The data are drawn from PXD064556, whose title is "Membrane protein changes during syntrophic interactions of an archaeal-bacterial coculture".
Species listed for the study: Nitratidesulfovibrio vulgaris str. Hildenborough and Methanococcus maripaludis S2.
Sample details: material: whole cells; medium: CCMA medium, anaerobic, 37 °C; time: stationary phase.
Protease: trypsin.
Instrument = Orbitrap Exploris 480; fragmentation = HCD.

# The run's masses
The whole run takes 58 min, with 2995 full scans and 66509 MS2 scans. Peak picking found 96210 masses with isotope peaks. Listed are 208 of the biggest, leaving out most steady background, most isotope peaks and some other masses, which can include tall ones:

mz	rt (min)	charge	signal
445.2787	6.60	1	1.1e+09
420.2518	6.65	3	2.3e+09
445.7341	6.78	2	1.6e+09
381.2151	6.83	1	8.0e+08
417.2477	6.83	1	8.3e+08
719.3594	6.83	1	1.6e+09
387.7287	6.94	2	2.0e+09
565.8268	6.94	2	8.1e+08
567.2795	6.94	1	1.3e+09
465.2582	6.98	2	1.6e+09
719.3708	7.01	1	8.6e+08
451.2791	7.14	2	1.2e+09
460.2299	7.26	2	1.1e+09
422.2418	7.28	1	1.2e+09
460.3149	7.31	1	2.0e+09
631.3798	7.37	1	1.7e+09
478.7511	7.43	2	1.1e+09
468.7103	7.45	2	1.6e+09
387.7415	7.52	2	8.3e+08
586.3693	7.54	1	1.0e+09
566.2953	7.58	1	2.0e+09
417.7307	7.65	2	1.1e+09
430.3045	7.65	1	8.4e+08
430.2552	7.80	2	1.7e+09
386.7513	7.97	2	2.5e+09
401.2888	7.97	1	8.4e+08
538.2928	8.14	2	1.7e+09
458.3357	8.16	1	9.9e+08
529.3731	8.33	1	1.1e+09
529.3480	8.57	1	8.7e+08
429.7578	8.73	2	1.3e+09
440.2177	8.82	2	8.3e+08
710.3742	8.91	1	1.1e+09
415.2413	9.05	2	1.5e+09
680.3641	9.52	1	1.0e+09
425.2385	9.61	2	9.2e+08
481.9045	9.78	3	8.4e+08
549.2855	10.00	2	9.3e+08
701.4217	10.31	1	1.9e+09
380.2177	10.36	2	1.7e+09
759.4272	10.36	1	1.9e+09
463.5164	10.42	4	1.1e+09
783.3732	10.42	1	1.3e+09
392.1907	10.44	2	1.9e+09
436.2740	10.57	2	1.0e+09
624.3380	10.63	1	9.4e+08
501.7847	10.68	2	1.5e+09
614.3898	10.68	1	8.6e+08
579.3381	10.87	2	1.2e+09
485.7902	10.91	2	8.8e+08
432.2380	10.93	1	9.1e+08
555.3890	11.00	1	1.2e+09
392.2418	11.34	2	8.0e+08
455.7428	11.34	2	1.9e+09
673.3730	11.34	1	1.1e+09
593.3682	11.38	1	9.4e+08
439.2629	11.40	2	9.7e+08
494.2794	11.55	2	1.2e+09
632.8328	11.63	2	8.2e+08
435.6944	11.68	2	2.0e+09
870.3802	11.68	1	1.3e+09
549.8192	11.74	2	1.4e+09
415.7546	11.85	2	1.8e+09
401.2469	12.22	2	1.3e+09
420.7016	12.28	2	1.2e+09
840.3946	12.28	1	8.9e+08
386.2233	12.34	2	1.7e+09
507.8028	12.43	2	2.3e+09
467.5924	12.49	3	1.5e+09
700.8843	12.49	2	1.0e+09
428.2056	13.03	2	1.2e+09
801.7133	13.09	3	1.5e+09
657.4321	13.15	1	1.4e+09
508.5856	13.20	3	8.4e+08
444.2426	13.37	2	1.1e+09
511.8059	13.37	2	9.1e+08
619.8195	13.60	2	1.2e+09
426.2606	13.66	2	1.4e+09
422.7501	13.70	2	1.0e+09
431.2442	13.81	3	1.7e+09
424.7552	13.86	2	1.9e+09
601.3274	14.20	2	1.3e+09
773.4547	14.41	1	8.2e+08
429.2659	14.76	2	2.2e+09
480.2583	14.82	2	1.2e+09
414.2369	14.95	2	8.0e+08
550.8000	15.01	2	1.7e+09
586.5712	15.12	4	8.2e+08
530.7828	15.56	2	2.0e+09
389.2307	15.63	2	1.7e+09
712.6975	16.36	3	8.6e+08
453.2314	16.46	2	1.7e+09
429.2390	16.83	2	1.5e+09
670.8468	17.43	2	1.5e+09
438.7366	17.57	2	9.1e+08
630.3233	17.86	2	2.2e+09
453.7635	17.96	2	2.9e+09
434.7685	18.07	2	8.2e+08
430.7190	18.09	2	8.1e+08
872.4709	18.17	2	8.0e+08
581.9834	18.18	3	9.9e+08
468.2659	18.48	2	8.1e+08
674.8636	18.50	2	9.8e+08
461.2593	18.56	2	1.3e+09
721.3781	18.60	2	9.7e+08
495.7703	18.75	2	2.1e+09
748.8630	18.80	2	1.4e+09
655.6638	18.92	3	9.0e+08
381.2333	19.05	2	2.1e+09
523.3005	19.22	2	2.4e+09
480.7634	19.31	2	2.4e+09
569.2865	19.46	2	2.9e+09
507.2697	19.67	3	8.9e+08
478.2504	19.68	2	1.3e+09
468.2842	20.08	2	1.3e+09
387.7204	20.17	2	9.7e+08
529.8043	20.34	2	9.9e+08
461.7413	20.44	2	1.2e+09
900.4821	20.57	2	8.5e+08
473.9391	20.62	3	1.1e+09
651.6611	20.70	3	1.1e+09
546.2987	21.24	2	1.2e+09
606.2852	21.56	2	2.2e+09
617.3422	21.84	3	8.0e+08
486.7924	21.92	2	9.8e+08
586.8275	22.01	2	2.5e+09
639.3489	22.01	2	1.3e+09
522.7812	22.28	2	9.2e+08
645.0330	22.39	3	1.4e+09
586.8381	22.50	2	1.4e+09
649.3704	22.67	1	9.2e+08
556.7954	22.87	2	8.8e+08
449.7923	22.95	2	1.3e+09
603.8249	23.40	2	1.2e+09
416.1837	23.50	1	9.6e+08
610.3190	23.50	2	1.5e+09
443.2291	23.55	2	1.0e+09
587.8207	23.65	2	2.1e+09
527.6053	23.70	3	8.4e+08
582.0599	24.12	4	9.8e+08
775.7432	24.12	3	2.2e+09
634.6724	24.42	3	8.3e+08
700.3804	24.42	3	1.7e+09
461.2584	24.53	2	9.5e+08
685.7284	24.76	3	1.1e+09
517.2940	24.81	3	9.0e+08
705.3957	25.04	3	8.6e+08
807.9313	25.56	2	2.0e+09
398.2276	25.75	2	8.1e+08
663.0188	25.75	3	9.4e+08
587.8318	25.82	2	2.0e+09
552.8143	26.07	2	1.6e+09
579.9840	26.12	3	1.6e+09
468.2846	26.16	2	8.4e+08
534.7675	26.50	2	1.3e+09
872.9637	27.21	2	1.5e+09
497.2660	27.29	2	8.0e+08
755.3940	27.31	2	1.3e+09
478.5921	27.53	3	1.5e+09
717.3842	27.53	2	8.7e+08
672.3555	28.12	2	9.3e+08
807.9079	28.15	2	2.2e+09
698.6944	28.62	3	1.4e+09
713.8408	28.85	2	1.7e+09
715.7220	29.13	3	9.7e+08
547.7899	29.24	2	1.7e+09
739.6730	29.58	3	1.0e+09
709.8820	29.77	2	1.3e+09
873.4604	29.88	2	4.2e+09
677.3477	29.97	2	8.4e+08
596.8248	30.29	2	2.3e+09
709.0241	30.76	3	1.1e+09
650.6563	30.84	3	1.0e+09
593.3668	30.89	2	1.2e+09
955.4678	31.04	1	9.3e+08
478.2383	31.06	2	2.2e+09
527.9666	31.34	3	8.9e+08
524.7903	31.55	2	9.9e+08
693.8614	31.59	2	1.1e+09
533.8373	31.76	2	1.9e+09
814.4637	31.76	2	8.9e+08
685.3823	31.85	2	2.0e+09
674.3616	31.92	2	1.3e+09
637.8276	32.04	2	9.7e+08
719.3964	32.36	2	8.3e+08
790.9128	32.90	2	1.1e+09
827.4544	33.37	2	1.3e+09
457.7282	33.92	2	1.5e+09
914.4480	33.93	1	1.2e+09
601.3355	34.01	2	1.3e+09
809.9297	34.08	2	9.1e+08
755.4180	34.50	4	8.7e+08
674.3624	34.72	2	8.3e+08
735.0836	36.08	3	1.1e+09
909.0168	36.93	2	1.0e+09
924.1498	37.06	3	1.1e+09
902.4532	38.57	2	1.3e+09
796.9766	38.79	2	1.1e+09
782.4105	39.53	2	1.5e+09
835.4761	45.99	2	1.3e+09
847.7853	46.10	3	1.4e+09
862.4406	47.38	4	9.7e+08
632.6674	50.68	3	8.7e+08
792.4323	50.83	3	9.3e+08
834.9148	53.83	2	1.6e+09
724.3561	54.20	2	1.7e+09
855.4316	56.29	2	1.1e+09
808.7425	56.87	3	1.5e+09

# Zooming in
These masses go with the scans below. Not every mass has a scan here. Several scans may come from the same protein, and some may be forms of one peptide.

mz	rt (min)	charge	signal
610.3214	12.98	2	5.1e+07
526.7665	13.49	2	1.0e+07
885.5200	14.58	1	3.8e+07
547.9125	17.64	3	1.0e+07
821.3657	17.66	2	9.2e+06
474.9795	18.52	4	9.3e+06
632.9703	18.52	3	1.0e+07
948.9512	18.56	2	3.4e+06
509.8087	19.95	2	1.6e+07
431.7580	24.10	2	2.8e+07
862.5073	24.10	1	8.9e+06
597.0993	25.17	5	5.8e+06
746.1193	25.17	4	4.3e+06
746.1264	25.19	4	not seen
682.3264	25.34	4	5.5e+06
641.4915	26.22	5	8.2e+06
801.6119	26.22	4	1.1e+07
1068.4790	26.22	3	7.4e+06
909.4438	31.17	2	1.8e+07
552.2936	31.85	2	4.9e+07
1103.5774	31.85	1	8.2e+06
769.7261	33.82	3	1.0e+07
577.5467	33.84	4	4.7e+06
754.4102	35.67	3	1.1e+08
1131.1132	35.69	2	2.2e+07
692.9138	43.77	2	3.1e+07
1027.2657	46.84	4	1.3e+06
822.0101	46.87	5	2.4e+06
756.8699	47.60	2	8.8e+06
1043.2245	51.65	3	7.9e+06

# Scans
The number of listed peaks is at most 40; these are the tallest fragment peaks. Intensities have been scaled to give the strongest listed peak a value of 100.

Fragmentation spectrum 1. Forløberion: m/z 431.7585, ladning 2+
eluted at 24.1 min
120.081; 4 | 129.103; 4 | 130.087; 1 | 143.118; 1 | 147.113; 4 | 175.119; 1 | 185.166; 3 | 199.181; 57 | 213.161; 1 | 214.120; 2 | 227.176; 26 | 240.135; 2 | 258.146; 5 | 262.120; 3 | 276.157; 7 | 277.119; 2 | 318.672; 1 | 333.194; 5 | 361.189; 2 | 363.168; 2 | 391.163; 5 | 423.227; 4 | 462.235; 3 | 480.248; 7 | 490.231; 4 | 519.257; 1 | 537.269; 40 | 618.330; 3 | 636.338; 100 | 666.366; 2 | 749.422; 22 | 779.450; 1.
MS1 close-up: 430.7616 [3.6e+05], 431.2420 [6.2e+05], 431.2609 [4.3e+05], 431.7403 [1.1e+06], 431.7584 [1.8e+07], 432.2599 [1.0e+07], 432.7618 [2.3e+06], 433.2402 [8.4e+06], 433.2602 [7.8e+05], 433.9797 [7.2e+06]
Annotation: y1 +K = 147.11; y2 +E = 276.16; y3 +F = 423.23; y4 +G = 480.25; y5 +G = 537.27; y6 +V = 636.34; y6^2+ = 318.67; y7 +L = 749.42; b2 +LL = 227.18; y1-H2O = 129.10; y1-NH3 = 130.09; y2-H2O = 258.15; y4-H2O = 462.24; y5-H2O = 519.26; y6-H2O = 618.33; a2 = 199.18; LV-CO internal = 185.17; LV internal = 213.16; VGG internal = 214.12; GGF internal = 262.12; FE internal = 277.12; VGGF internal = 361.19; GGFE internal = 391.16; imm(F) = 120.08
Proposed peptide: LLVGGFEK
Probability: 99%
Lower-ranked matches: none in contention
Protein: Lysine--tRNA ligase (lysS, Q729H5, Nitratidesulfovibrio vulgaris)

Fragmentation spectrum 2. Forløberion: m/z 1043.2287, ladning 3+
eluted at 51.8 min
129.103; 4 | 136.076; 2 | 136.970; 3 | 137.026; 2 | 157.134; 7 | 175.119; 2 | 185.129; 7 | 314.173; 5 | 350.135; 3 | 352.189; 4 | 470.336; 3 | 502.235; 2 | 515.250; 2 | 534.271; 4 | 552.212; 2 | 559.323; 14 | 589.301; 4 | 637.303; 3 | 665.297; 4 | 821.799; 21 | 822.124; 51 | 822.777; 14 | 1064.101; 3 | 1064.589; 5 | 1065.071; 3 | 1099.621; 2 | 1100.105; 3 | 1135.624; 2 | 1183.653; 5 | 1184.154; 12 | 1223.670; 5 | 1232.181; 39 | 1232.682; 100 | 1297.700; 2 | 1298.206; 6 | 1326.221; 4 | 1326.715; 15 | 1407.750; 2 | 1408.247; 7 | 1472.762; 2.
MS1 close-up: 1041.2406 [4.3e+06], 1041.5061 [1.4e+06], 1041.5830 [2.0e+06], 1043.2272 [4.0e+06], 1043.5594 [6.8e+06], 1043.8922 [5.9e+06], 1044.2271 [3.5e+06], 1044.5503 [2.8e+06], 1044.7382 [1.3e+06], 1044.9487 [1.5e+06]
Annotation: y1 +R = 175.12; y5 = 559.32; y20^2+ = 1064.10; y21^2+ +A = 1099.62; y23^2+ +PA = 1183.65; y24^2+ +P = 1232.18; y25^2+ +M = 1297.70; y26^2+ +G = 1326.22; y27^2+ +Y = 1407.75; b2 +AL = 185.13; b3 +E = 314.17; b6 +YGM = 665.30; y24-NH3^2+ = 1223.67; a2 = 157.13; a6 = 637.30; EYG internal = 350.14; imm(Y) = 136.08; y23^2+ 13C = 1184.15; y24^2+ 13C = 1232.68; y25^2+ 13C = 1298.21; y27^2+ 13C = 1408.25
Proposed peptide: ALEYGMPPAAGQGVGIDRLVMLLTDSPSIR
Probability: 90%
Lower-ranked matches: none in contention
Protein: Lysine--tRNA ligase (lysS, Q729H5, Nitratidesulfovibrio vulgaris)

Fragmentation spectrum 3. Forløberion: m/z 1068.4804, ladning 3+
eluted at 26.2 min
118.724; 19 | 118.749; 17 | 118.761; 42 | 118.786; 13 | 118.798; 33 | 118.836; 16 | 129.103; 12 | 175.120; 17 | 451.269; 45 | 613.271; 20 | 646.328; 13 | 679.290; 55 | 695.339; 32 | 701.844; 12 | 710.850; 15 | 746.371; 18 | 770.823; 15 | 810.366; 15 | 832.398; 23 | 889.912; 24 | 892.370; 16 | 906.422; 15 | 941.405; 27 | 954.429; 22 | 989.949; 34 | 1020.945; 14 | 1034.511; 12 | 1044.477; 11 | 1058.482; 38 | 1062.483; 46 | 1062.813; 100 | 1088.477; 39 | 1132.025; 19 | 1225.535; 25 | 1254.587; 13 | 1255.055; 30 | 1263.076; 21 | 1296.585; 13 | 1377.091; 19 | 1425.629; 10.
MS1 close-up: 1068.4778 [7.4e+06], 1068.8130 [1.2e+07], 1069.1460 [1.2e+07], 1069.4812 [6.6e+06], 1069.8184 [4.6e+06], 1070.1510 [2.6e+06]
Annotation: y1 +R = 175.12; y3 +YL = 451.27; y5 +ED = 695.34; y6 +D = 810.37; y7 +M = 941.41; y8 +F = 1088.48; y9 +H = 1225.54; y9^2+ = 613.27; y10 +A = 1296.59; y11 +E = 1425.63; y12^2+ +D = 770.82; y15^2+ +AGD = 892.37; y17^2+ +KE = 1020.95; y21^2+ = 1263.08; b5 = 679.29; b7 +QV = 906.42; b8 +K = 1034.51; b10^2+ +EK = 646.33; b11^2+ +E = 710.85; b12^2+ +A = 746.37; b14^2+ +GD = 832.40; b15^2+ +D = 889.91; b16^2+ +E = 954.43; b17^2+ +A = 989.95; b18^2+ +H = 1058.48; b19^2+ +F = 1132.03; b21^2+ +MD = 1255.06; b23^2+ +ED = 1377.09; b11-H2O^2+ = 701.84; p-H2O^3+ = 1062.48; p-NH3^3+ = 1062.81
Proposed peptide: MRFEDQVKEKEAGDDEAHFMDEDYLR
Probability: 99%
Lower-ranked matches: none in contention
Protein: Lysine--tRNA ligase (lysS, Q729H5, Nitratidesulfovibrio vulgaris)

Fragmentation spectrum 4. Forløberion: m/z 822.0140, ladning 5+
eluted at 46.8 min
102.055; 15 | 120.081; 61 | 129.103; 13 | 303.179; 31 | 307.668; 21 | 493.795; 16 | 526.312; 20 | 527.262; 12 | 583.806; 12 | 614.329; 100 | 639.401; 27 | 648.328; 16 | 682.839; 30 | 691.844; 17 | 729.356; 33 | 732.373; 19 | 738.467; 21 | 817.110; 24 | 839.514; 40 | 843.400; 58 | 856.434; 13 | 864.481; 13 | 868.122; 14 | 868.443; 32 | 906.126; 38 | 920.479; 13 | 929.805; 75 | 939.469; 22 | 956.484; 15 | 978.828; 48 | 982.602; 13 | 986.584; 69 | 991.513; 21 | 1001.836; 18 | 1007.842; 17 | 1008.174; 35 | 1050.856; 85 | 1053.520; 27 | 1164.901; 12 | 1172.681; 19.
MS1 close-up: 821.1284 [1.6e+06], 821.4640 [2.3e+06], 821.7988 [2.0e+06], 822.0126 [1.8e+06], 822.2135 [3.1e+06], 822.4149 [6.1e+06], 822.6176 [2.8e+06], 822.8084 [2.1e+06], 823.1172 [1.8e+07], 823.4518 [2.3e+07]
Annotation: y2 +QR = 303.18; y5 +PVD = 614.33; y5^2+ = 307.67; y6 +D = 729.36; y7 +N = 843.40; y8 +L = 956.48; b23^3+ = 906.13; b24^3+ +A = 929.81; b25^3+ +F = 978.83; b26^3+ +S = 1007.84; b27^3+ +E = 1050.86; b30^3+ +LND = 1164.90; imm(E) = 102.06; imm(F) = 120.08; b26^3+ 13C = 1008.17
Proposed peptide: RNEQNPDVTDRFELFITGRELANAFSELNDPVDQR
Probability: 90%
Lower-ranked matches: none in contention
Protein: Lysine--tRNA ligase (lysS, Q729H5, Nitratidesulfovibrio vulgaris)

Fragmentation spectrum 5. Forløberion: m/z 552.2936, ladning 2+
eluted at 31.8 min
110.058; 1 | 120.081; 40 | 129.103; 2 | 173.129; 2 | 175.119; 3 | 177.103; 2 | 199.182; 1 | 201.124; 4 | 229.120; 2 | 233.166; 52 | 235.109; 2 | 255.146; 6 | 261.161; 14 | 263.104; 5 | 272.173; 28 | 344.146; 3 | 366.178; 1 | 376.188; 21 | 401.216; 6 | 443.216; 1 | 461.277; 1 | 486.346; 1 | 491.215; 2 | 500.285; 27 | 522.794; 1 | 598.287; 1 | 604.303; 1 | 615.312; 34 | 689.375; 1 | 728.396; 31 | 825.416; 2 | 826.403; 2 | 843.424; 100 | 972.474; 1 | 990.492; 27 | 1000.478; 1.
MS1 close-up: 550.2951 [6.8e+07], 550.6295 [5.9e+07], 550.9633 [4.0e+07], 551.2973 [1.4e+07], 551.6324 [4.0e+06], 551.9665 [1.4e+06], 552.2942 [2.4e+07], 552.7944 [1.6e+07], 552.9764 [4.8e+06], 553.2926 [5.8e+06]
Annotation: y1 +R = 175.12; y2 +P = 272.17; y3 +E = 401.22; y4 +V = 500.29; y5 +D = 615.31; y6 +L = 728.40; y7 +D = 843.42; y8 +F = 990.49; b2 +LF = 261.16; b3 +D = 376.19; b5 +LD = 604.30; y2-NH3 = 255.15; y5-NH3 = 598.29; y7-H2O = 825.42; y7-NH3 = 826.40; y8-H2O = 972.47; a2 = 233.17; DL-CO internal = 201.12; DL internal = 229.12; FD-CO internal = 235.11; FD internal = 263.10; DLD internal = 344.15; DLDV internal = 443.22; FDLD internal = 491.22; imm(F) = 120.08
Proposed peptide: LFDLDVEPR
Probability: 99%
Lower-ranked matches: none in contention
Protein: Lysine--tRNA ligase (lysS, Q729H5, Nitratidesulfovibrio vulgaris)

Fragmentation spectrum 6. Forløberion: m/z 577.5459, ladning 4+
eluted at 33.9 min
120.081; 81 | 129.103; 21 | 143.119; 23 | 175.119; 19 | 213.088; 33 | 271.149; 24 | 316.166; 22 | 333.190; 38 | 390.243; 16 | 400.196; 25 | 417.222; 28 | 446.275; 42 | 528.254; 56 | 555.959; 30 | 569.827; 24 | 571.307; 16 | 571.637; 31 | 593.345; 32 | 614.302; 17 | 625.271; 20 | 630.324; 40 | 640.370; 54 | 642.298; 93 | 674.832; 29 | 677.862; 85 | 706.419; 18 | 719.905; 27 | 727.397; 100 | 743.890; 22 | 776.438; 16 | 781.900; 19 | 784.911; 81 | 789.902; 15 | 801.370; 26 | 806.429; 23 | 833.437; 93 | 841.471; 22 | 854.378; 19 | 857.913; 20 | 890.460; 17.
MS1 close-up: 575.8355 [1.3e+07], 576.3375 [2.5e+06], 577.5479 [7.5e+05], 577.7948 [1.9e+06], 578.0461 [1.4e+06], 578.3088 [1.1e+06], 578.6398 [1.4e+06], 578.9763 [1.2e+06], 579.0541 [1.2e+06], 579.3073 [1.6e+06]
Annotation: y1 +R = 175.12; y3 +TG = 333.19; y4 +I = 446.28; y5 +F = 593.35; y6 +L = 706.42; y9^2+ +RFE = 569.83; y11^2+ +TD = 677.86; y12^2+ +V = 727.40; y13^2+ +D = 784.91; y14^2+ +P = 833.44; y14^3+ = 555.96; y15^2+ +N = 890.46; b2 +RN = 271.15; b3 +E = 400.20; b4 +Q = 528.25; b5 +N = 642.30; b7 +PD = 854.38; b13^2+ = 801.37; b14^2+ +L = 857.91; y3-NH3 = 316.17; b5-NH3 = 625.27; a5 = 614.30; PD internal = 213.09; imm(F) = 120.08
Proposed peptide: RNEQNPDVTDRFELFITGR
Probability: 99%
Lower-ranked matches: none in contention
Protein: Lysine--tRNA ligase (lysS, Q729H5, Nitratidesulfovibrio vulgaris)

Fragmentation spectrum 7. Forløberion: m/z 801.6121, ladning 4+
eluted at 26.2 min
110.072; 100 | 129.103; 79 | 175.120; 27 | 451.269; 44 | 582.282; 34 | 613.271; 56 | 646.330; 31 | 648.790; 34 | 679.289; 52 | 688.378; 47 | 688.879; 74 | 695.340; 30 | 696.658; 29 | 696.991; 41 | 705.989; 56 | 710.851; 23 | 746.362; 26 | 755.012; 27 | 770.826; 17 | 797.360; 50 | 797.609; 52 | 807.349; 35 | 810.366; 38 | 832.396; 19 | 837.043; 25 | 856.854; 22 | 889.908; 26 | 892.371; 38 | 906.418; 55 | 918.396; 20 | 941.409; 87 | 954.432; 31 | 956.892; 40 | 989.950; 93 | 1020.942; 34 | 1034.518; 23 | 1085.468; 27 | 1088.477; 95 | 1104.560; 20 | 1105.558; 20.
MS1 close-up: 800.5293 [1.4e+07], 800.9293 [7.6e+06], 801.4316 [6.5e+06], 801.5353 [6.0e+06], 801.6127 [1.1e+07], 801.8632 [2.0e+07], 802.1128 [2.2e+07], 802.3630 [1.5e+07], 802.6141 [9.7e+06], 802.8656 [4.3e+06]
The same neutral mass as scan 3, at another charge and at about the same time. Shared peaks include scan 3's y5, y6, y7, y8, y9^2+, y12^2+, y15^2+ and y17^2+.
Annotation: y1 +R = 175.12; y3 +YL = 451.27; y5 +ED = 695.34; y6 +D = 810.37; y7 +M = 941.41; y8 +F = 1088.48; y9^2+ +H = 613.27; y10^2+ +A = 648.79; y12^2+ +DE = 770.83; y14^2+ +GD = 856.85; y15^2+ +A = 892.37; y16^2+ +E = 956.89; y17^2+ +K = 1020.94; y18^2+ +E = 1085.47; b5 = 679.29; b6 +Q = 807.35; b7 +V = 906.42; b8 +K = 1034.52; b9^2+ +E = 582.28; b10^2+ +K = 646.33; b11^2+ +E = 710.85; b14^2+ +AGD = 832.40; b15^2+ +D = 889.91; b16^2+ +E = 954.43; b17^2+ +A = 989.95; b18^3+ +H = 705.99; b19^3+ +F = 755.01; b23^3+ = 918.40; p-NH3^4+ = 797.36; imm(H) = 110.07; p-NH3^4+ 13C = 797.61
Proposed peptide: MRFEDQVKEKEAGDDEAHFMDEDYLR
Probability: 99%
Lower-ranked matches: none in contention
Protein: Lysine--tRNA ligase (lysS, Q729H5, Nitratidesulfovibrio vulgaris)

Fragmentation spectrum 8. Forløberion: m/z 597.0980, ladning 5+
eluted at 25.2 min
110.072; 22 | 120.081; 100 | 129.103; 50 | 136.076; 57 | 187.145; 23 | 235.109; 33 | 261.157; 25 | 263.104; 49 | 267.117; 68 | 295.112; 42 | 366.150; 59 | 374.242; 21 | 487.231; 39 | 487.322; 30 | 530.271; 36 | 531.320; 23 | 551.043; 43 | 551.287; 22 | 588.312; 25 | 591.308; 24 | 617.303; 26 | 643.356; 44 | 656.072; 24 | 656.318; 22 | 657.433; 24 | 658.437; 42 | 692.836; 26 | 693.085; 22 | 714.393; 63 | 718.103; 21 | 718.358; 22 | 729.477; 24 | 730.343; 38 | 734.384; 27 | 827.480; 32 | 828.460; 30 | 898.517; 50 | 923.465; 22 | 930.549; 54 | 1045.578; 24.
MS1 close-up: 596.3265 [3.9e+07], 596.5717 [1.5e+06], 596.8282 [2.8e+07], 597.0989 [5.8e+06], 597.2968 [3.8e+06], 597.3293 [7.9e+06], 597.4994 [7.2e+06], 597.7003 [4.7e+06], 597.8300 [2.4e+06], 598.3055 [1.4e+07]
Annotation: y4 = 531.32; y7 +NDY = 923.47; y9^2+ +FY = 617.30; y11^2+ +PE = 730.34; y11^3+ = 487.23; b13^2+ = 718.36; a2 = 187.15; imm(H) = 110.07; imm(F) = 120.08; imm(Y) = 136.08
Proposed peptide: LTFHESLEKVGGHSPEFYNDYEKVR
Probability: 60%
Lower-ranked matches: none in contention
Protein: Lysine--tRNA ligase (lysS, Q729H5, Nitratidesulfovibrio vulgaris), if the peptide is right

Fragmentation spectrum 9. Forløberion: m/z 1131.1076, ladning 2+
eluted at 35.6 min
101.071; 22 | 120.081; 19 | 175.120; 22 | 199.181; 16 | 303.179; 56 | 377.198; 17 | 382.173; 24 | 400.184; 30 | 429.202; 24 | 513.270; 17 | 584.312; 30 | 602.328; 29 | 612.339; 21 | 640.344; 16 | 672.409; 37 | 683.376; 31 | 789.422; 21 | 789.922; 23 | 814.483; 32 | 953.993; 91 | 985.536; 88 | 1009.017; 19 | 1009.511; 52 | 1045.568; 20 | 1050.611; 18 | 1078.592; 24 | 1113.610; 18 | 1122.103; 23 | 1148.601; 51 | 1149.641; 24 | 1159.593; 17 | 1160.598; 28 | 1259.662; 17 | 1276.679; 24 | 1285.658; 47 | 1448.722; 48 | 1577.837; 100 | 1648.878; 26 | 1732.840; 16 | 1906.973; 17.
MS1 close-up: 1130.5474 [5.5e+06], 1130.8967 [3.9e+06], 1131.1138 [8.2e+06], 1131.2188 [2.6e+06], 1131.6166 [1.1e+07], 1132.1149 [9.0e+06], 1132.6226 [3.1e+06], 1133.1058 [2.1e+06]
Annotation: y1 +R = 175.12; y6 = 672.41; y9 +PTD = 985.54; y10 +Y = 1148.60; y11 +H = 1285.66; y12 +Y = 1448.72; y16 = 1906.97; y16^2+ = 953.99; b9 = 1113.61; b10 +Y = 1276.68; y17-H2O^2+ = 1009.02; y17-NH3^2+ = 1009.51; b6-NH3 = 683.38; b10-NH3 = 1259.66; a2 = 199.18; p-H2O^2+ = 1122.10; imm(Q) = 101.07; imm(F) = 120.08
Proposed peptide: LIQPTFIYHYPTDISPLSR
Probability: 90%
Lower-ranked matches: none in contention
Protein: Lysine--tRNA ligase (lysS, Q729H5, Nitratidesulfovibrio vulgaris)
Looks chimeric with: VGAGDVLAPTDDVHVLVALDQR, charge 2, m/z 1130.62; its peaks: y2 = 303.18; b5 = 400.18; y5 = 602.33; b7 = 612.34; y7 = 814.48; y9 = 1050.61; y14 = 1577.84; y15 = 1648.88

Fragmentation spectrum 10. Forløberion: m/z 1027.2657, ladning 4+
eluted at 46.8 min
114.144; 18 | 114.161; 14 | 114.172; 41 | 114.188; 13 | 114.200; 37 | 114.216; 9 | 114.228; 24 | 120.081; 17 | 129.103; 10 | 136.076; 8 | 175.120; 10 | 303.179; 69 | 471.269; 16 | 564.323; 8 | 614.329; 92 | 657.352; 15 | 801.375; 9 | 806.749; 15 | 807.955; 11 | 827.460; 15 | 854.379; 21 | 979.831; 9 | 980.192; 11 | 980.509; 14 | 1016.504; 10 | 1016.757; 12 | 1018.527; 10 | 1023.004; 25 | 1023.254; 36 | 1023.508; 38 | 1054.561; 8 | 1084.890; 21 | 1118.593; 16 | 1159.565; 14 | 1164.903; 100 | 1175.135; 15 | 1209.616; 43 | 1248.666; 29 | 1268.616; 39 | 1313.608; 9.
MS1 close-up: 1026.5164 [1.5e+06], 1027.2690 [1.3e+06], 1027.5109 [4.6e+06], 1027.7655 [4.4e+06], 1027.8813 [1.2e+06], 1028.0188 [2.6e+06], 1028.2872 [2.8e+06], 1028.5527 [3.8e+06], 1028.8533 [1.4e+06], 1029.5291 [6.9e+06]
Same neutral mass as scan 4, in a different charge state and at about the same time. The peaks in common include that scan's b30^3+, y2 and y5.
Annotation: y1 +R = 175.12; y2 +Q = 303.18; y5 +PVD = 614.33; y25^3+ = 979.83; y28^3+ +VTD = 1084.89; b7 = 854.38; b13^2+ = 801.38; b20^2+ = 1209.62; b30^3+ = 1164.90; b33^3+ +PVD = 1268.62; p-NH3^4+ = 1023.00; imm(F) = 120.08; p-NH3^4+ 13C = 1023.25; p-NH3^4+ 13C2 = 1023.51
Proposed peptide: RNEQNPDVTDRFELFITGRELANAFSELNDPVDQR
Probability: 60%
Lower-ranked matches: none in contention
Protein: Lysine--tRNA ligase (lysS, Q729H5, Nitratidesulfovibrio vulgaris), if the peptide is right

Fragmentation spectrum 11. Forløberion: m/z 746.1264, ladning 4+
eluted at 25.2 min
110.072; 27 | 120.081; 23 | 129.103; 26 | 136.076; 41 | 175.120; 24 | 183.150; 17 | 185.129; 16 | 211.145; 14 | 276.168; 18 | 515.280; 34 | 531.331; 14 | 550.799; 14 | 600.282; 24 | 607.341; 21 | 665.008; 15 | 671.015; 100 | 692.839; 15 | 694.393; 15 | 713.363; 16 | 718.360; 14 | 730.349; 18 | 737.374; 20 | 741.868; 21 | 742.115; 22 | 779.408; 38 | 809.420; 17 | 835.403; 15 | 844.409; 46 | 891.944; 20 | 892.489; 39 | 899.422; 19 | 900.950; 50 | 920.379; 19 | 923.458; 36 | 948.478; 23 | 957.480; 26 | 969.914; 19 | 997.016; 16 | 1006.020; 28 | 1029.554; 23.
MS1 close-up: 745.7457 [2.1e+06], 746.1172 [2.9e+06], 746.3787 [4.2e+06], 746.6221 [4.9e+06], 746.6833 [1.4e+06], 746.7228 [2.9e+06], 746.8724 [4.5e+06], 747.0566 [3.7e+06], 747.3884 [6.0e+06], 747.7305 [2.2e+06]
Annotation: y1 +R = 175.12; y4 +EKV = 531.33; y5 +Y = 694.39; y6 +D = 809.42; y7 +N = 923.46; y11^2+ = 730.35; y15^2+ = 899.42; b8 = 957.48; b13^2+ = 718.36; b17^2+ = 948.48; p-NH3^4+ = 741.87; imm(H) = 110.07; imm(F) = 120.08; imm(Y) = 136.08; p-NH3^4+ 13C = 742.12
Proposed peptide: LTFHESLEKVGGHSPEFYNDYEKVR
Probability: 90%
Lower-ranked matches: none in contention
Protein: Lysine--tRNA ligase (lysS, Q729H5, Nitratidesulfovibrio vulgaris)

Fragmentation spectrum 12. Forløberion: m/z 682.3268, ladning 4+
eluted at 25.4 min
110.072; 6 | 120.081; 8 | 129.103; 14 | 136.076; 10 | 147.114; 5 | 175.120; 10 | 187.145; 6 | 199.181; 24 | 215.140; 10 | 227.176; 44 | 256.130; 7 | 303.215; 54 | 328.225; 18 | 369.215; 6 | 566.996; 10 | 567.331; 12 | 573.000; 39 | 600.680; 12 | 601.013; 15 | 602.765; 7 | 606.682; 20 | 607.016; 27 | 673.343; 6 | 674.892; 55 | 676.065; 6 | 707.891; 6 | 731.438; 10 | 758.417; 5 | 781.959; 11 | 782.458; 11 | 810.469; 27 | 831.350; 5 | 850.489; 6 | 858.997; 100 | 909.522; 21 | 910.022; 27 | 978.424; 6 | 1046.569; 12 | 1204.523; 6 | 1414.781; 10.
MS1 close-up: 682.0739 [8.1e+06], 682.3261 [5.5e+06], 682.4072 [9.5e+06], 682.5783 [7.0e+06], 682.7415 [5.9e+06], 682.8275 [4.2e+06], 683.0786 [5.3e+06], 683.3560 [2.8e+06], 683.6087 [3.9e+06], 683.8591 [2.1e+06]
Annotation: y1 +K = 147.11; y6 = 831.35; y7 +F = 978.42; y9 +PE = 1204.52; y9^2+ = 602.77; b2 +LT = 215.14; y1-H2O = 129.10; a2 = 187.15; imm(H) = 110.07; imm(F) = 120.08; imm(Y) = 136.08
Proposed peptide: LTFHESLEKVGGHSPEFYNDYEK
Probability: 60%
Lower-ranked matches: none in contention
Protein: Lysine--tRNA ligase (lysS, Q729H5, Nitratidesulfovibrio vulgaris), if the peptide is right

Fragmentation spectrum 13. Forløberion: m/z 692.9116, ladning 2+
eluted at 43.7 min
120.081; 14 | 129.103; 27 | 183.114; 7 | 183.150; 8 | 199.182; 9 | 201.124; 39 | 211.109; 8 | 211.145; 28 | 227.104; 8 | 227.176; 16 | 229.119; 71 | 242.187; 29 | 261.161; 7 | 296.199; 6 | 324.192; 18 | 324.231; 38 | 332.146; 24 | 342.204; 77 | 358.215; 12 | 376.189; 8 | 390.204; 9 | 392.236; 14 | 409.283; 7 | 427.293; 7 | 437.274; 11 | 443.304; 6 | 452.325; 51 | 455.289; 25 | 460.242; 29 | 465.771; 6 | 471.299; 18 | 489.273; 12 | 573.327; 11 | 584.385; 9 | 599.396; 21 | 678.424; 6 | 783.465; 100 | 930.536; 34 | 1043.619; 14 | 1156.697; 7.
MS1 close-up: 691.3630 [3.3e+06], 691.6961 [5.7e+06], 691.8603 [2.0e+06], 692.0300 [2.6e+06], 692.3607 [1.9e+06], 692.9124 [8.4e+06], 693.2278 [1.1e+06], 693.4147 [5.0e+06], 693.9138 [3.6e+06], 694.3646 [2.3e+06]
Annotation: y3 +PES = 332.15; y4 +K = 460.24; y5 +L = 573.33; y7 +PL = 783.47; y7^2+ = 392.24; y8 +F = 930.54; y8^2+ = 465.77; y9 +L = 1043.62; y10 +I = 1156.70; b2 +EV = 229.12; b3 +I = 342.20; b4 +L = 455.29; b2-H2O = 211.11; b3-H2O = 324.19; b4-H2O = 437.27; a2 = 201.12; a4 = 427.29; PL-CO internal = 183.15; IL-CO internal = 199.18; PL internal = 211.15; PE internal = 227.10; IL internal = 227.18; LK internal = 242.19; LF internal = 261.16; PLL internal = 324.23; LFP internal = 358.22; PLLK internal = 452.33; ILFP internal = 471.30; PLLKPE internal = 678.42; imm(F) = 120.08
Proposed peptide: EVILFPLLKPES
Probability: 99%
Lower-ranked matches: none in contention
Protein: Lysine--tRNA ligase (lysS, Q729H5, Nitratidesulfovibrio vulgaris)

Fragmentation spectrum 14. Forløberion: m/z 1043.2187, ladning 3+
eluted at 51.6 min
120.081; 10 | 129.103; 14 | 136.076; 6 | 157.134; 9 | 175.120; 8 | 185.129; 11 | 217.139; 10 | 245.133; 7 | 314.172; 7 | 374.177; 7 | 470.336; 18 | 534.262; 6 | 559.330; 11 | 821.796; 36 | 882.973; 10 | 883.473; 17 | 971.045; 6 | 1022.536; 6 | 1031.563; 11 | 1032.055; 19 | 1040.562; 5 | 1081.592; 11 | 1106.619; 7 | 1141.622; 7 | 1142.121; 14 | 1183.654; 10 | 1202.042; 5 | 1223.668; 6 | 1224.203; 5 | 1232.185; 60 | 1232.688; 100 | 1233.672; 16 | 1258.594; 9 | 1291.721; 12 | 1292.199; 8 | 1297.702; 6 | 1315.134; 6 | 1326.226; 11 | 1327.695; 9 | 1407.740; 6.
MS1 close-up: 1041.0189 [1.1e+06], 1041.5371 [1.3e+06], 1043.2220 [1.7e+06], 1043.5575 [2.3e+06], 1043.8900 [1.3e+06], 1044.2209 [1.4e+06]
Same precursor as scan 2 and at about the same time. Shared peaks include scan 2's b3, y1, y5, y23^2+, y24^2+, y25^2+, y26^2+ and y27^2+.
Annotation: y1 +R = 175.12; y5 = 559.33; y23^2+ = 1183.65; y24^2+ +P = 1232.19; y25^2+ +M = 1297.70; y26^2+ +G = 1326.23; y27^2+ +Y = 1407.74; b2 +AL = 185.13; b3 +E = 314.17; b5 +YG = 534.26; y24-NH3^2+ = 1223.67; a2 = 157.13; imm(Y) = 136.08; y24^2+ 13C = 1232.69
Proposed peptide: ALEYGMPPAAGQGVGIDRLVMLLTDSPSIR
Probability: 90%
Lower-ranked matches: none in contention
Protein: Lysine--tRNA ligase (lysS, Q729H5, Nitratidesulfovibrio vulgaris)

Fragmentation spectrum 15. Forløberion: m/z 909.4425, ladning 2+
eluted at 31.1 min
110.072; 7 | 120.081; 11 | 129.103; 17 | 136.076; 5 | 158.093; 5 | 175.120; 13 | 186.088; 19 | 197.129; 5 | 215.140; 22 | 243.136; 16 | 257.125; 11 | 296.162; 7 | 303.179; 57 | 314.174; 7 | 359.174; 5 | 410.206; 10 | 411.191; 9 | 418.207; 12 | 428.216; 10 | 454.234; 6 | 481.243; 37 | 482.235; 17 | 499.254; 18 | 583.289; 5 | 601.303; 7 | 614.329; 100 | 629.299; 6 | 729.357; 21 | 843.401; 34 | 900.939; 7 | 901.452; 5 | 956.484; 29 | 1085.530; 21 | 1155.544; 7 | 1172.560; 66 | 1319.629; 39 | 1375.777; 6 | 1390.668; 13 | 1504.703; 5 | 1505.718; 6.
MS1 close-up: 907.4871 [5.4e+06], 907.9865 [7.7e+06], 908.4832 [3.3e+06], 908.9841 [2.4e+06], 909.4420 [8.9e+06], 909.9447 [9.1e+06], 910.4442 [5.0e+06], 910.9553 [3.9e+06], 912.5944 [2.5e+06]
Relative to scan 4, the neutral mass is about 2288.16 Da lighter. The peaks in common include that scan's y2, y5, y6, y7 and y8.
Annotation: y1 +R = 175.12; y2 +Q = 303.18; y3 +D = 418.21; y5 +PV = 614.33; y6 +D = 729.36; y7 +N = 843.40; y8 +L = 956.48; y9 +E = 1085.53; y10 +S = 1172.56; y11 +F = 1319.63; y12 +A = 1390.67; y13 +N = 1504.70; b2 +EL = 243.14; b3 +A = 314.17; b4 +N = 428.22; b5 +A = 499.25; y1-NH3 = 158.09; y10-NH3 = 1155.54; b3-H2O = 296.16; b4-H2O = 410.21; b4-NH3 = 411.19; b5-H2O = 481.24; b6-NH3 = 629.30; a2 = 215.14; AN internal = 186.09; PV internal = 197.13; ANA internal = 257.13; imm(F) = 120.08; y13 13C = 1505.72
Proposed peptide: ELANAFSELNDPVDQR
Probability: 99%
Lower-ranked matches: none in contention
Protein: Lysine--tRNA ligase (lysS, Q729H5, Nitratidesulfovibrio vulgaris)

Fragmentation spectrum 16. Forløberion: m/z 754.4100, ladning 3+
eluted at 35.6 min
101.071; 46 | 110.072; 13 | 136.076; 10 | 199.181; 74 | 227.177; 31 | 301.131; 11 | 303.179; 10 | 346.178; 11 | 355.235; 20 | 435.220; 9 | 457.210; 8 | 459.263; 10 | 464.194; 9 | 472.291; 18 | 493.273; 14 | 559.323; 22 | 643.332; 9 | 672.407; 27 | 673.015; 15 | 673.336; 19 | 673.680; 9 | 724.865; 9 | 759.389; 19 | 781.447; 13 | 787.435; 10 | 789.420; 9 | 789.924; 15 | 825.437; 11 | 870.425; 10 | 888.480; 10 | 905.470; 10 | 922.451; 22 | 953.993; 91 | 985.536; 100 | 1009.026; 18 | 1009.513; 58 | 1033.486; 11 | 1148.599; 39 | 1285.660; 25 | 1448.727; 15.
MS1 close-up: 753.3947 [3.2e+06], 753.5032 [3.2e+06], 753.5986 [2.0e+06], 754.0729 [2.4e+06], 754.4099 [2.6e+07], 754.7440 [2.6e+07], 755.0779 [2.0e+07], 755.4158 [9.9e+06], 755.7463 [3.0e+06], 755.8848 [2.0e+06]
The same neutral mass as scan 9, at another charge and at about the same time. The peaks in common include scan 9's y6, y9, y10, y11, y12 and y16^2+.
Annotation: y4 = 472.29; y5 +S = 559.32; y6 +I = 672.41; y7 +D = 787.44; y8 +T = 888.48; y9 +P = 985.54; y9^2+ = 493.27; y10 +Y = 1148.60; y11 +H = 1285.66; y11^2+ = 643.33; y12 +Y = 1448.73; y12^2+ = 724.87; y15^2+ +TFI = 905.47; y16^2+ +P = 953.99; b2 +LI = 227.18; b3 +Q = 355.24; y17-H2O^2+ = 1009.03; y17-NH3^2+ = 1009.51; a2 = 199.18; YH internal = 301.13; PTF internal = 346.18; PTFI internal = 459.26; YHY internal = 464.19; PTFIYH internal = 759.39; imm(Q) = 101.07; imm(H) = 110.07; imm(Y) = 136.08
Proposed peptide: LIQPTFIYHYPTDISPLSR
Probability: 99%
Lower-ranked matches: none in contention
Protein: Lysine--tRNA ligase (lysS, Q729H5, Nitratidesulfovibrio vulgaris)

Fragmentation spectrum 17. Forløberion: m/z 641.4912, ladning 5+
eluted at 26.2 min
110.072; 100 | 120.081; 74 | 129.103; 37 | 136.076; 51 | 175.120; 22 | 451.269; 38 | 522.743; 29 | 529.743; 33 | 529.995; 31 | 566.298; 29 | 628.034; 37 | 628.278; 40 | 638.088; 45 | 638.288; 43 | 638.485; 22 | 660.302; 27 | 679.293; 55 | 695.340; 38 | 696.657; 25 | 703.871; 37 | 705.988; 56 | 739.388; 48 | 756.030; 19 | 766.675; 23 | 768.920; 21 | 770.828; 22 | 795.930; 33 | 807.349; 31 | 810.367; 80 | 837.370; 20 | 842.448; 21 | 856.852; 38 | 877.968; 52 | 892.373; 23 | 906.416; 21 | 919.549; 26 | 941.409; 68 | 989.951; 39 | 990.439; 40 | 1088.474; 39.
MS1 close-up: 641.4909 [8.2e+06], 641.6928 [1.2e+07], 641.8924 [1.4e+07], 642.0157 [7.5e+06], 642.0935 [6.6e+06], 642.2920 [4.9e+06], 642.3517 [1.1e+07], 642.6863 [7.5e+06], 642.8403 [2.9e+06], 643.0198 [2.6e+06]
Same neutral mass as scan 3, in a different charge state and at about the same time. Shared peaks include scan 3's y1, y3, y5, y6, y7, y8, y12^2+ and y15^2+.
Annotation: y1 +R = 175.12; y3 +YL = 451.27; y4 +D = 566.30; y5 +E = 695.34; y6 +D = 810.37; y7 +M = 941.41; y8 +F = 1088.47; y12^2+ = 770.83; y14^2+ +GD = 856.85; y15^2+ +A = 892.37; y19^3+ = 766.68; b5 = 679.29; b6 +Q = 807.35; b7 +V = 906.42; b17^2+ = 989.95; b17^3+ = 660.30; b18^3+ +H = 705.99; p-NH3^5+ = 638.09; imm(H) = 110.07; imm(F) = 120.08; imm(Y) = 136.08; p-NH3^5+ 13C = 638.29; p-NH3^5+ 13C2 = 638.49
Proposed peptide: MRFEDQVKEKEAGDDEAHFMDEDYLR
Probability: 99%
Lower-ranked matches: none in contention
Protein: Lysine--tRNA ligase (lysS, Q729H5, Nitratidesulfovibrio vulgaris)

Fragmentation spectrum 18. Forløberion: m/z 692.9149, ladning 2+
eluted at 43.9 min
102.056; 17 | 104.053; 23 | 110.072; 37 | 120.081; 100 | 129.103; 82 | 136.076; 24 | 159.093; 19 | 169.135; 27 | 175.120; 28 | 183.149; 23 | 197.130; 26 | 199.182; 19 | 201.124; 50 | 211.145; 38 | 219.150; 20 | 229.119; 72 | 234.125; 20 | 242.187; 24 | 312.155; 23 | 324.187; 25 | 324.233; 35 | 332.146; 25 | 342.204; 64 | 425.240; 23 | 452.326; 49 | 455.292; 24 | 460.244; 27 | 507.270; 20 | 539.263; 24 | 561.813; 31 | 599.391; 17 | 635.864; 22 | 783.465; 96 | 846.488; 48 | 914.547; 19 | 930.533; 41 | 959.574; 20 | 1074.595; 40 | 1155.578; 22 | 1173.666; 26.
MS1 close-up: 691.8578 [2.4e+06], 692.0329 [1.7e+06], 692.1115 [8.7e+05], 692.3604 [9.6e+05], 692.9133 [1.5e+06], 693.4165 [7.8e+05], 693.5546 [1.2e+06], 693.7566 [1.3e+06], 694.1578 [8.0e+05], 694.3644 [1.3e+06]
The same precursor as scan 13 and at about the same time. Recurring here: that scan's b2, b3, b4, y3, y4, y7 and y8.
Annotation: y3 +PES = 332.15; y4 +K = 460.24; y7 +PLL = 783.47; y8 +F = 930.53; b2 +EV = 229.12; b3 +I = 342.20; b4 +L = 455.29; a1 = 102.06; a2 = 201.12; PLLK internal = 452.33; imm(F) = 120.08
Proposed peptide: EVILFPLLKPES
Probability: 99%
Lower-ranked matches: none in contention
Protein: Lysine--tRNA ligase (lysS, Q729H5, Nitratidesulfovibrio vulgaris)

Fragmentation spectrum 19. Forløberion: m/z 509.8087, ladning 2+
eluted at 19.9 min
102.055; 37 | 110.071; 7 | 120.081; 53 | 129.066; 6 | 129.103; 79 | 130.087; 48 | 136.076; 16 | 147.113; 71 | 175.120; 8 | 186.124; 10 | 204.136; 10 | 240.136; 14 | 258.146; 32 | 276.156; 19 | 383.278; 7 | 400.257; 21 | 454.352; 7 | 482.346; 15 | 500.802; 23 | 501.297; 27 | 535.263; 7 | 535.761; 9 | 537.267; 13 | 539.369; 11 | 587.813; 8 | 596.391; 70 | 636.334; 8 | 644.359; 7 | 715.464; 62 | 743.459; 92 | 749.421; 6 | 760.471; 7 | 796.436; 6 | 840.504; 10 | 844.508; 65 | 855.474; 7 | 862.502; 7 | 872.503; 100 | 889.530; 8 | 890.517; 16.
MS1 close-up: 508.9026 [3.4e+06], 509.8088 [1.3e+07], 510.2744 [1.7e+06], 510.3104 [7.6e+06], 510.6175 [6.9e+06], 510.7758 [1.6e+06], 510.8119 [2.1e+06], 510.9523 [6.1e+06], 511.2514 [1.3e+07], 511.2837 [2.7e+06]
Compared with scan 1, this peptide measures about 156.10 Da heavier. Shared peaks include scan 1's y1, y2, y5, y6 and y7. Shifted by that mass: that scan's b2 to 383.28 (b3 here).
Annotation: y1 +K = 147.11; y2 +E = 276.16; y5 +GGF = 537.27; y6 +V = 636.33; y7 +L = 749.42; y8 +L = 862.50; b3 +RLL = 383.28; b4 +V = 482.35; b5 +G = 539.37; b6 +G = 596.39; b7 +F = 743.46; b8 +E = 872.50; y1-H2O = 129.10; y1-NH3 = 130.09; y2-H2O = 258.15; b8-NH3 = 855.47; a4 = 454.35; a7 = 715.46; a8 = 844.51; p-H2O^2+ = 500.80; p-NH3^2+ = 501.30; imm(E) = 102.06; imm(F) = 120.08
Proposed peptide: RLLVGGFEK
Probability: 99%
Lower-ranked matches: none in contention
Protein: Lysine--tRNA ligase (lysS, Q729H5, Nitratidesulfovibrio vulgaris)

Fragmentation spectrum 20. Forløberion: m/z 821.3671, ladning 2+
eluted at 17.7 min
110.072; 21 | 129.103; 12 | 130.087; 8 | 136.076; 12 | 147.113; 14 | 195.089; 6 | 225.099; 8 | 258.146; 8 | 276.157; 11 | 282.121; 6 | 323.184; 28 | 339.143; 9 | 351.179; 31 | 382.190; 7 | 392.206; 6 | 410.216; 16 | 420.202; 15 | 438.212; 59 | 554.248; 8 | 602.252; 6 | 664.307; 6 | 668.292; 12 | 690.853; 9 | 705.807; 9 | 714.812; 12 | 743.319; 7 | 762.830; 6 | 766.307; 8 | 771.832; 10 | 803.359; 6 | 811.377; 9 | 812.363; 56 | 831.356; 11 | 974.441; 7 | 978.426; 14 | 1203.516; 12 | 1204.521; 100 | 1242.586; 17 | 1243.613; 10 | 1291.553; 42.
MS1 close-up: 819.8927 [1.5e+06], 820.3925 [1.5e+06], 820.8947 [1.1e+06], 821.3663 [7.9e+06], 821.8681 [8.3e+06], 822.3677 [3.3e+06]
Annotation: y1 +K = 147.11; y2 +E = 276.16; y4 +DY = 554.25; y5 +N = 668.29; y6 +Y = 831.36; y7 +F = 978.43; y9 +PE = 1204.52; y10 +S = 1291.55; y11^2+ +H = 714.81; y12^2+ +G = 743.32; y13^2+ +G = 771.83; b4 = 351.18; b5 +S = 438.21; b7 +PE = 664.31; b8 +F = 811.38; b9 +Y = 974.44; b11 +ND = 1203.52; y1-NH3 = 130.09; y2-H2O = 258.15; y11-H2O^2+ = 705.81; y13-H2O^2+ = 762.83; b5-H2O = 420.20; a2 = 129.10; a4 = 323.18; a5 = 410.22; p-H2O^2+ = 812.36; GH internal = 195.09; HS internal = 225.10; GHS internal = 282.12; GGHS internal = 339.14; PEFYND internal = 766.31; imm(H) = 110.07; imm(Y) = 136.08
Proposed peptide: VGGHSPEFYNDYEK
Probability: 99%
Lower-ranked matches: none in contention
Protein: Lysine--tRNA ligase (lysS, Q729H5, Nitratidesulfovibrio vulgaris)

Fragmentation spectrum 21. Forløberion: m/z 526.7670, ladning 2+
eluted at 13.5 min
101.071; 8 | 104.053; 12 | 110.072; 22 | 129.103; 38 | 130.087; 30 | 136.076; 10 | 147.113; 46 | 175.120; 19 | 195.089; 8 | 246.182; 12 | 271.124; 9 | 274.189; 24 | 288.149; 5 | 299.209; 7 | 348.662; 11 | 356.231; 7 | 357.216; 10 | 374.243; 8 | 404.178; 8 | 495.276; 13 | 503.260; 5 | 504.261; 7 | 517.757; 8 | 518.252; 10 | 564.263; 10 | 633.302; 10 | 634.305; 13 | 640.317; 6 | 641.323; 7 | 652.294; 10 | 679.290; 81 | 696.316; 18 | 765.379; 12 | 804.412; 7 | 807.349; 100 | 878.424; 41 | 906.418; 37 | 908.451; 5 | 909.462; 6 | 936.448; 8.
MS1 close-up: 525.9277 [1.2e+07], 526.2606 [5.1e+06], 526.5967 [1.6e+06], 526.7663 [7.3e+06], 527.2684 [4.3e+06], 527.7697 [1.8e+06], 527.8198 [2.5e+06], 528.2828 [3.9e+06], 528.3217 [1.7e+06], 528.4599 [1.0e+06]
Relative to scan 7, this peptide measures about 2150.90 Da lighter. Recurring here: that scan's b5, b6 and b7.
Annotation: y1 +K = 147.11; y2 +V = 246.18; y3 +Q = 374.24; y6 +FED = 765.38; b2 +MR = 288.15; b4 +FE = 564.26; b5 +D = 679.29; b6 +Q = 807.35; b6^2+ = 404.18; b7 +V = 906.42; y1-H2O = 129.10; y1-NH3 = 130.09; y3-H2O = 356.23; y3-NH3 = 357.22; b2-NH3 = 271.12; a7 = 878.42; p-H2O^2+ = 517.76; p-NH3^2+ = 518.25; imm(Q) = 101.07; imm(M) = 104.05
Proposed peptide: MRFEDQVK
Probability: 99%
Lower-ranked matches: none in contention
Protein: Lysine--tRNA ligase (lysS, Q729H5, Nitratidesulfovibrio vulgaris)
Looks chimeric with: RYSPELGMHNDVR, charge 3, m/z 525.26; its peaks: y1 = 175.12; y2 = 274.19; y4 = 503.26; b4 = 504.26; b5 = 633.30; y5 = 640.32

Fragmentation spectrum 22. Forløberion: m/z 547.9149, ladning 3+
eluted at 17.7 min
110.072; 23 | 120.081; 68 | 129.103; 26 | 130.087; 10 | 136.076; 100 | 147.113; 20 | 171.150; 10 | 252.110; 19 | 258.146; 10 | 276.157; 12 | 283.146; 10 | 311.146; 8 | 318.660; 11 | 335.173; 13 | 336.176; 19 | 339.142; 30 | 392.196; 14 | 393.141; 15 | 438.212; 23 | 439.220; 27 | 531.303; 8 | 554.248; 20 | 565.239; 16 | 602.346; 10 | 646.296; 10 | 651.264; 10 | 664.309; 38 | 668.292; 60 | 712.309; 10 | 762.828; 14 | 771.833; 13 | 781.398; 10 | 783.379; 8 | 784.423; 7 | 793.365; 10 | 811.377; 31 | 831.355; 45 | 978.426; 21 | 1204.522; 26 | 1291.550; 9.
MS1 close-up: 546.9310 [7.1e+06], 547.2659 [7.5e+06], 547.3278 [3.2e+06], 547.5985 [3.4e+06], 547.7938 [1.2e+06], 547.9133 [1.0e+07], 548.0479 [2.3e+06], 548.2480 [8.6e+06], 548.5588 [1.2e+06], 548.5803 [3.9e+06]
Same neutral mass as scan 20, at another charge and at about the same time. Shared peaks include that scan's y2, y4, y5, y6, y7, y9, y10 and y13^2+.
Annotation: y1 +K = 147.11; y2 +E = 276.16; y3 +Y = 439.22; y4 +D = 554.25; y5 +N = 668.29; y6 +Y = 831.36; y7 +F = 978.43; y9 +PE = 1204.52; y10 +S = 1291.55; y13^2+ +GGH = 771.83; b5 = 438.21; b7 +PE = 664.31; b8 +F = 811.38; y1-NH3 = 130.09; y2-H2O = 258.15; y5-NH3 = 651.26; y13-H2O^2+ = 762.83; b7-H2O = 646.30; b8-H2O = 793.37; a2 = 129.10; a8 = 783.38; GGH internal = 252.11; GGHS internal = 339.14; YND internal = 393.14; imm(H) = 110.07; imm(F) = 120.08; imm(Y) = 136.08
Proposed peptide: VGGHSPEFYNDYEK
Probability: 99%
Lower-ranked matches: none in contention
Protein: Lysine--tRNA ligase (lysS, Q729H5, Nitratidesulfovibrio vulgaris)

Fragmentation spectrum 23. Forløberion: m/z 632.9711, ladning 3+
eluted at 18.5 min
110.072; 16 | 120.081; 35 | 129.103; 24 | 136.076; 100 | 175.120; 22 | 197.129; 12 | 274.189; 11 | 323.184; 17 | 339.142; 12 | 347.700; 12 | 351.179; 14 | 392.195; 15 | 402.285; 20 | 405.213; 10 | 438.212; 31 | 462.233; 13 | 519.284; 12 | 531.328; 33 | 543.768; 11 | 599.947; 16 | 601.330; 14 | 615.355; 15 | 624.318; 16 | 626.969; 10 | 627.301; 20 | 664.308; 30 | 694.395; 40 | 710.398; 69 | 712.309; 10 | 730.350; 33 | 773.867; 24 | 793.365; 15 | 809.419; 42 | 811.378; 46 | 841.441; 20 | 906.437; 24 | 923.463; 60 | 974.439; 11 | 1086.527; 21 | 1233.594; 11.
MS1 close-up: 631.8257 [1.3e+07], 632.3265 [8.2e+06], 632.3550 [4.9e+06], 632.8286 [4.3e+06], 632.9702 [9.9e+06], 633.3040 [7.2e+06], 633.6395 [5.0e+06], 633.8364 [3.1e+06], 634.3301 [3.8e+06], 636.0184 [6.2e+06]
Compared with scan 22, this peptide measures about 255.17 Da heavier. Recurring here: scan 22's b5, b7 and b8. Moved by the same mass: scan 22's y1 to 402.29 (y3 here), y2 to 531.33 (y4 here), y3 to 694.40 (y5 here), y4 to 809.42 (y6 here), y5 to 923.46 (y7 here).
Annotation: y1 +R = 175.12; y2 +V = 274.19; y3 +K = 402.29; y4 +E = 531.33; y5 +Y = 694.40; y5^2+ = 347.70; y6 +D = 809.42; y6^2+ = 405.21; y7 +N = 923.46; y7^2+ = 462.23; y8 +Y = 1086.53; y8^2+ = 543.77; y9 +F = 1233.59; y11^2+ +PE = 730.35; y12^2+ +S = 773.87; y15^3+ +GGH = 599.95; b4 = 351.18; b5 +S = 438.21; b7 +PE = 664.31; b8 +F = 811.38; b9 +Y = 974.44; y7-NH3 = 906.44; b8-H2O = 793.37; a2 = 129.10; a4 = 323.18; p-H2O^3+ = 626.97; p-NH3^3+ = 627.30; GGHS internal = 339.14; imm(H) = 110.07; imm(F) = 120.08; imm(Y) = 136.08
Proposed peptide: VGGHSPEFYNDYEKVR
Probability: 99%
Lower-ranked matches: none in contention
Protein: Lysine--tRNA ligase (lysS, Q729H5, Nitratidesulfovibrio vulgaris)

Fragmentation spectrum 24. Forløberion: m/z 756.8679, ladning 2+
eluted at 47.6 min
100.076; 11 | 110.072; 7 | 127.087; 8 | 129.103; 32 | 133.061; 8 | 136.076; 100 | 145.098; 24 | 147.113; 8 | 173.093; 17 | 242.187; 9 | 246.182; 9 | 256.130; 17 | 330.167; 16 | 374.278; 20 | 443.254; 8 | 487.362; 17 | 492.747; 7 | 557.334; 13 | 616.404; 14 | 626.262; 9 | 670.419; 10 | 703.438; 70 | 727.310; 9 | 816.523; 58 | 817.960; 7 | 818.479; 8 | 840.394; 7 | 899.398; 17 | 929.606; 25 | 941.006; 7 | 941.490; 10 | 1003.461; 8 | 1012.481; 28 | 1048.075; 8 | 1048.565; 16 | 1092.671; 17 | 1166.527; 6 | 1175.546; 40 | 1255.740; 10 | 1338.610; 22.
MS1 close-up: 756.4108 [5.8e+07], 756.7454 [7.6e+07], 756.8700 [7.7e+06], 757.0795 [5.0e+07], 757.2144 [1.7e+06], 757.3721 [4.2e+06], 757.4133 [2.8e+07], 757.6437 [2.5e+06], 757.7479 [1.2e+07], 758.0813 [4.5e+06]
Annotation: no ion series assigned
Proposed peptide: no confident match
A peptide near this m/z would explain some peaks: ATTLDMHELYYLLSEIKVK, charge 3, m/z 756.41; its peaks: y1 = 147.11; b2 = 173.09; y2 = 246.18; y3 = 374.28; y4 = 487.36; y5 = 616.40; y6 = 703.44; y7 = 816.52; b8 = 899.40; y8 = 929.61; b9 = 1012.48; y9 = 1092.67; b10 = 1175.55; b11 = 1338.61

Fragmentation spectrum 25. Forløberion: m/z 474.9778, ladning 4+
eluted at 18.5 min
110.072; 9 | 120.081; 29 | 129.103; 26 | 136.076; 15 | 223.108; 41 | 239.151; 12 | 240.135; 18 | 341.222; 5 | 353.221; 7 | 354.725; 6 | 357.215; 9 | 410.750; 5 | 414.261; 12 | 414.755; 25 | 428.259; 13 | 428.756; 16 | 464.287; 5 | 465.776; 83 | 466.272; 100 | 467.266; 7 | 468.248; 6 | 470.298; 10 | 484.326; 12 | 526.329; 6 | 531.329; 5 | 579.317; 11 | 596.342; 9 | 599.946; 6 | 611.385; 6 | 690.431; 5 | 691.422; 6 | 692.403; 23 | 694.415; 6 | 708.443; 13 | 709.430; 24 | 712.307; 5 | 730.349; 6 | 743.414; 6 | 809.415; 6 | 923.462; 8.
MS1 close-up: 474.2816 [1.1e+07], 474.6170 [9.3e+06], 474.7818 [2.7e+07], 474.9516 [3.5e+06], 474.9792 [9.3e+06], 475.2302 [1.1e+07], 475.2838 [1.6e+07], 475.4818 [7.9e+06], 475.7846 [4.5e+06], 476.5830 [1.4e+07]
The same neutral mass as scan 23, at another charge and at about the same time. The peaks in common include scan 23's y4, y6, y7, y11^2+ and y15^3+.
Annotation: y4 = 531.33; y6 +DY = 809.42; y7 +N = 923.46; y11^2+ = 730.35; y15^3+ = 599.95; a2 = 129.10; imm(H) = 110.07; imm(F) = 120.08; imm(Y) = 136.08
Proposed peptide: VGGHSPEFYNDYEKVR
Probability: 90%
Lower-ranked matches: none in contention
Protein: Lysine--tRNA ligase (lysS, Q729H5, Nitratidesulfovibrio vulgaris)

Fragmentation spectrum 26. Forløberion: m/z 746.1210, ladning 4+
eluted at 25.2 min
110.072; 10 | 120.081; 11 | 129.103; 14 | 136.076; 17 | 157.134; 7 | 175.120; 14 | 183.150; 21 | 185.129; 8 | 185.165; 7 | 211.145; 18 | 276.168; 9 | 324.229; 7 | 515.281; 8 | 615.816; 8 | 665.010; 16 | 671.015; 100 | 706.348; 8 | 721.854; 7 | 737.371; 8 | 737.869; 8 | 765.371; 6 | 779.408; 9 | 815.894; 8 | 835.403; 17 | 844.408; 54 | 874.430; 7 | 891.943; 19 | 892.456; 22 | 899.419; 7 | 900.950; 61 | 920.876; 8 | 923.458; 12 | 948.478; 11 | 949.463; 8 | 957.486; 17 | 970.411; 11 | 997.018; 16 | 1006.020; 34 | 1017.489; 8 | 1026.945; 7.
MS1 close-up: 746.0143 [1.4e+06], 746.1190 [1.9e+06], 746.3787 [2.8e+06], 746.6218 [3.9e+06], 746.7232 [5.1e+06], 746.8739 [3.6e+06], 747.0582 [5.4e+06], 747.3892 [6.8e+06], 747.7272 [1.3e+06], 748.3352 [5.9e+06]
Same precursor as scan 11 and at about the same time. Recurring here: that scan's b8, b17^2+, y1, y7 and y15^2+.
Annotation: y1 +R = 175.12; y7 = 923.46; y15^2+ = 899.42; b8 = 957.49; b17^2+ = 948.48; imm(H) = 110.07; imm(F) = 120.08; imm(Y) = 136.08
Proposed peptide: LTFHESLEKVGGHSPEFYNDYEKVR
Probability: 60%
Lower-ranked matches: none in contention
Protein: Lysine--tRNA ligase (lysS, Q729H5, Nitratidesulfovibrio vulgaris), if the peptide is right

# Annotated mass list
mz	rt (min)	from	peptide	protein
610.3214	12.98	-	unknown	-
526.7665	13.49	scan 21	MRFEDQVK	lysS
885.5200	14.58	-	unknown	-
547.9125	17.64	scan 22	VGGHSPEFYNDYEK	lysS
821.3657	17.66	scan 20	VGGHSPEFYNDYEK	lysS
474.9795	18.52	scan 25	VGGHSPEFYNDYEKVR	lysS
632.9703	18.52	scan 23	VGGHSPEFYNDYEKVR	lysS
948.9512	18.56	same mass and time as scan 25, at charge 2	VGGHSPEFYNDYEKVR	lysS
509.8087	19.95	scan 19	RLLVGGFEK	lysS
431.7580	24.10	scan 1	LLVGGFEK	lysS
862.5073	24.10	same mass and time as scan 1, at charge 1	LLVGGFEK	lysS
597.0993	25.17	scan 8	LTFHESLEKVGGHSPEFYNDYEKVR (uncertain)	lysS, if the peptide is right
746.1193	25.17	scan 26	LTFHESLEKVGGHSPEFYNDYEKVR (uncertain)	lysS, if the peptide is right
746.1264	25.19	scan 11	LTFHESLEKVGGHSPEFYNDYEKVR	lysS
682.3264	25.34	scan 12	LTFHESLEKVGGHSPEFYNDYEK (uncertain)	lysS, if the peptide is right
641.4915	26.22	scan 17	MRFEDQVKEKEAGDDEAHFMDEDYLR	lysS
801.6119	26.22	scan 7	MRFEDQVKEKEAGDDEAHFMDEDYLR	lysS
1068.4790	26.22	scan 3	MRFEDQVKEKEAGDDEAHFMDEDYLR	lysS
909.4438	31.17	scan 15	ELANAFSELNDPVDQR	lysS
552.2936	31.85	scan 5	LFDLDVEPR	lysS
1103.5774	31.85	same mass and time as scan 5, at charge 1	LFDLDVEPR	lysS
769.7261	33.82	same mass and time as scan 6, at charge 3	RNEQNPDVTDRFELFITGR	lysS
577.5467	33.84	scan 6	RNEQNPDVTDRFELFITGR	lysS
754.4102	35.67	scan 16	LIQPTFIYHYPTDISPLSR	lysS
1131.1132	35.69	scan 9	LIQPTFIYHYPTDISPLSR	lysS
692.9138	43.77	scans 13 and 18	EVILFPLLKPES	lysS
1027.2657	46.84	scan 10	RNEQNPDVTDRFELFITGRELANAFSELNDPVDQR (uncertain)	lysS, if the peptide is right
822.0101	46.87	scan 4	RNEQNPDVTDRFELFITGRELANAFSELNDPVDQR	lysS
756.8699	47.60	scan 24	unknown	-
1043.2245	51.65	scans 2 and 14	ALEYGMPPAAGQGVGIDRLVMLLTDSPSIR	lysS

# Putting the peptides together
- Scans 1, 2, 3, 4, 5, 6, 7, 9, 11, 13, 14, 15, 16, 17, 18, 19, 20, 21, 22, 23 and 25: 14 peptides of Lysine--tRNA ligase (lysS, Q729H5, Nitratidesulfovibrio vulgaris). These scans cover residues 242-250, 324-348 and 371-501 of its 501 residues. Scans 8, 10, 12 and 26 may belong here too.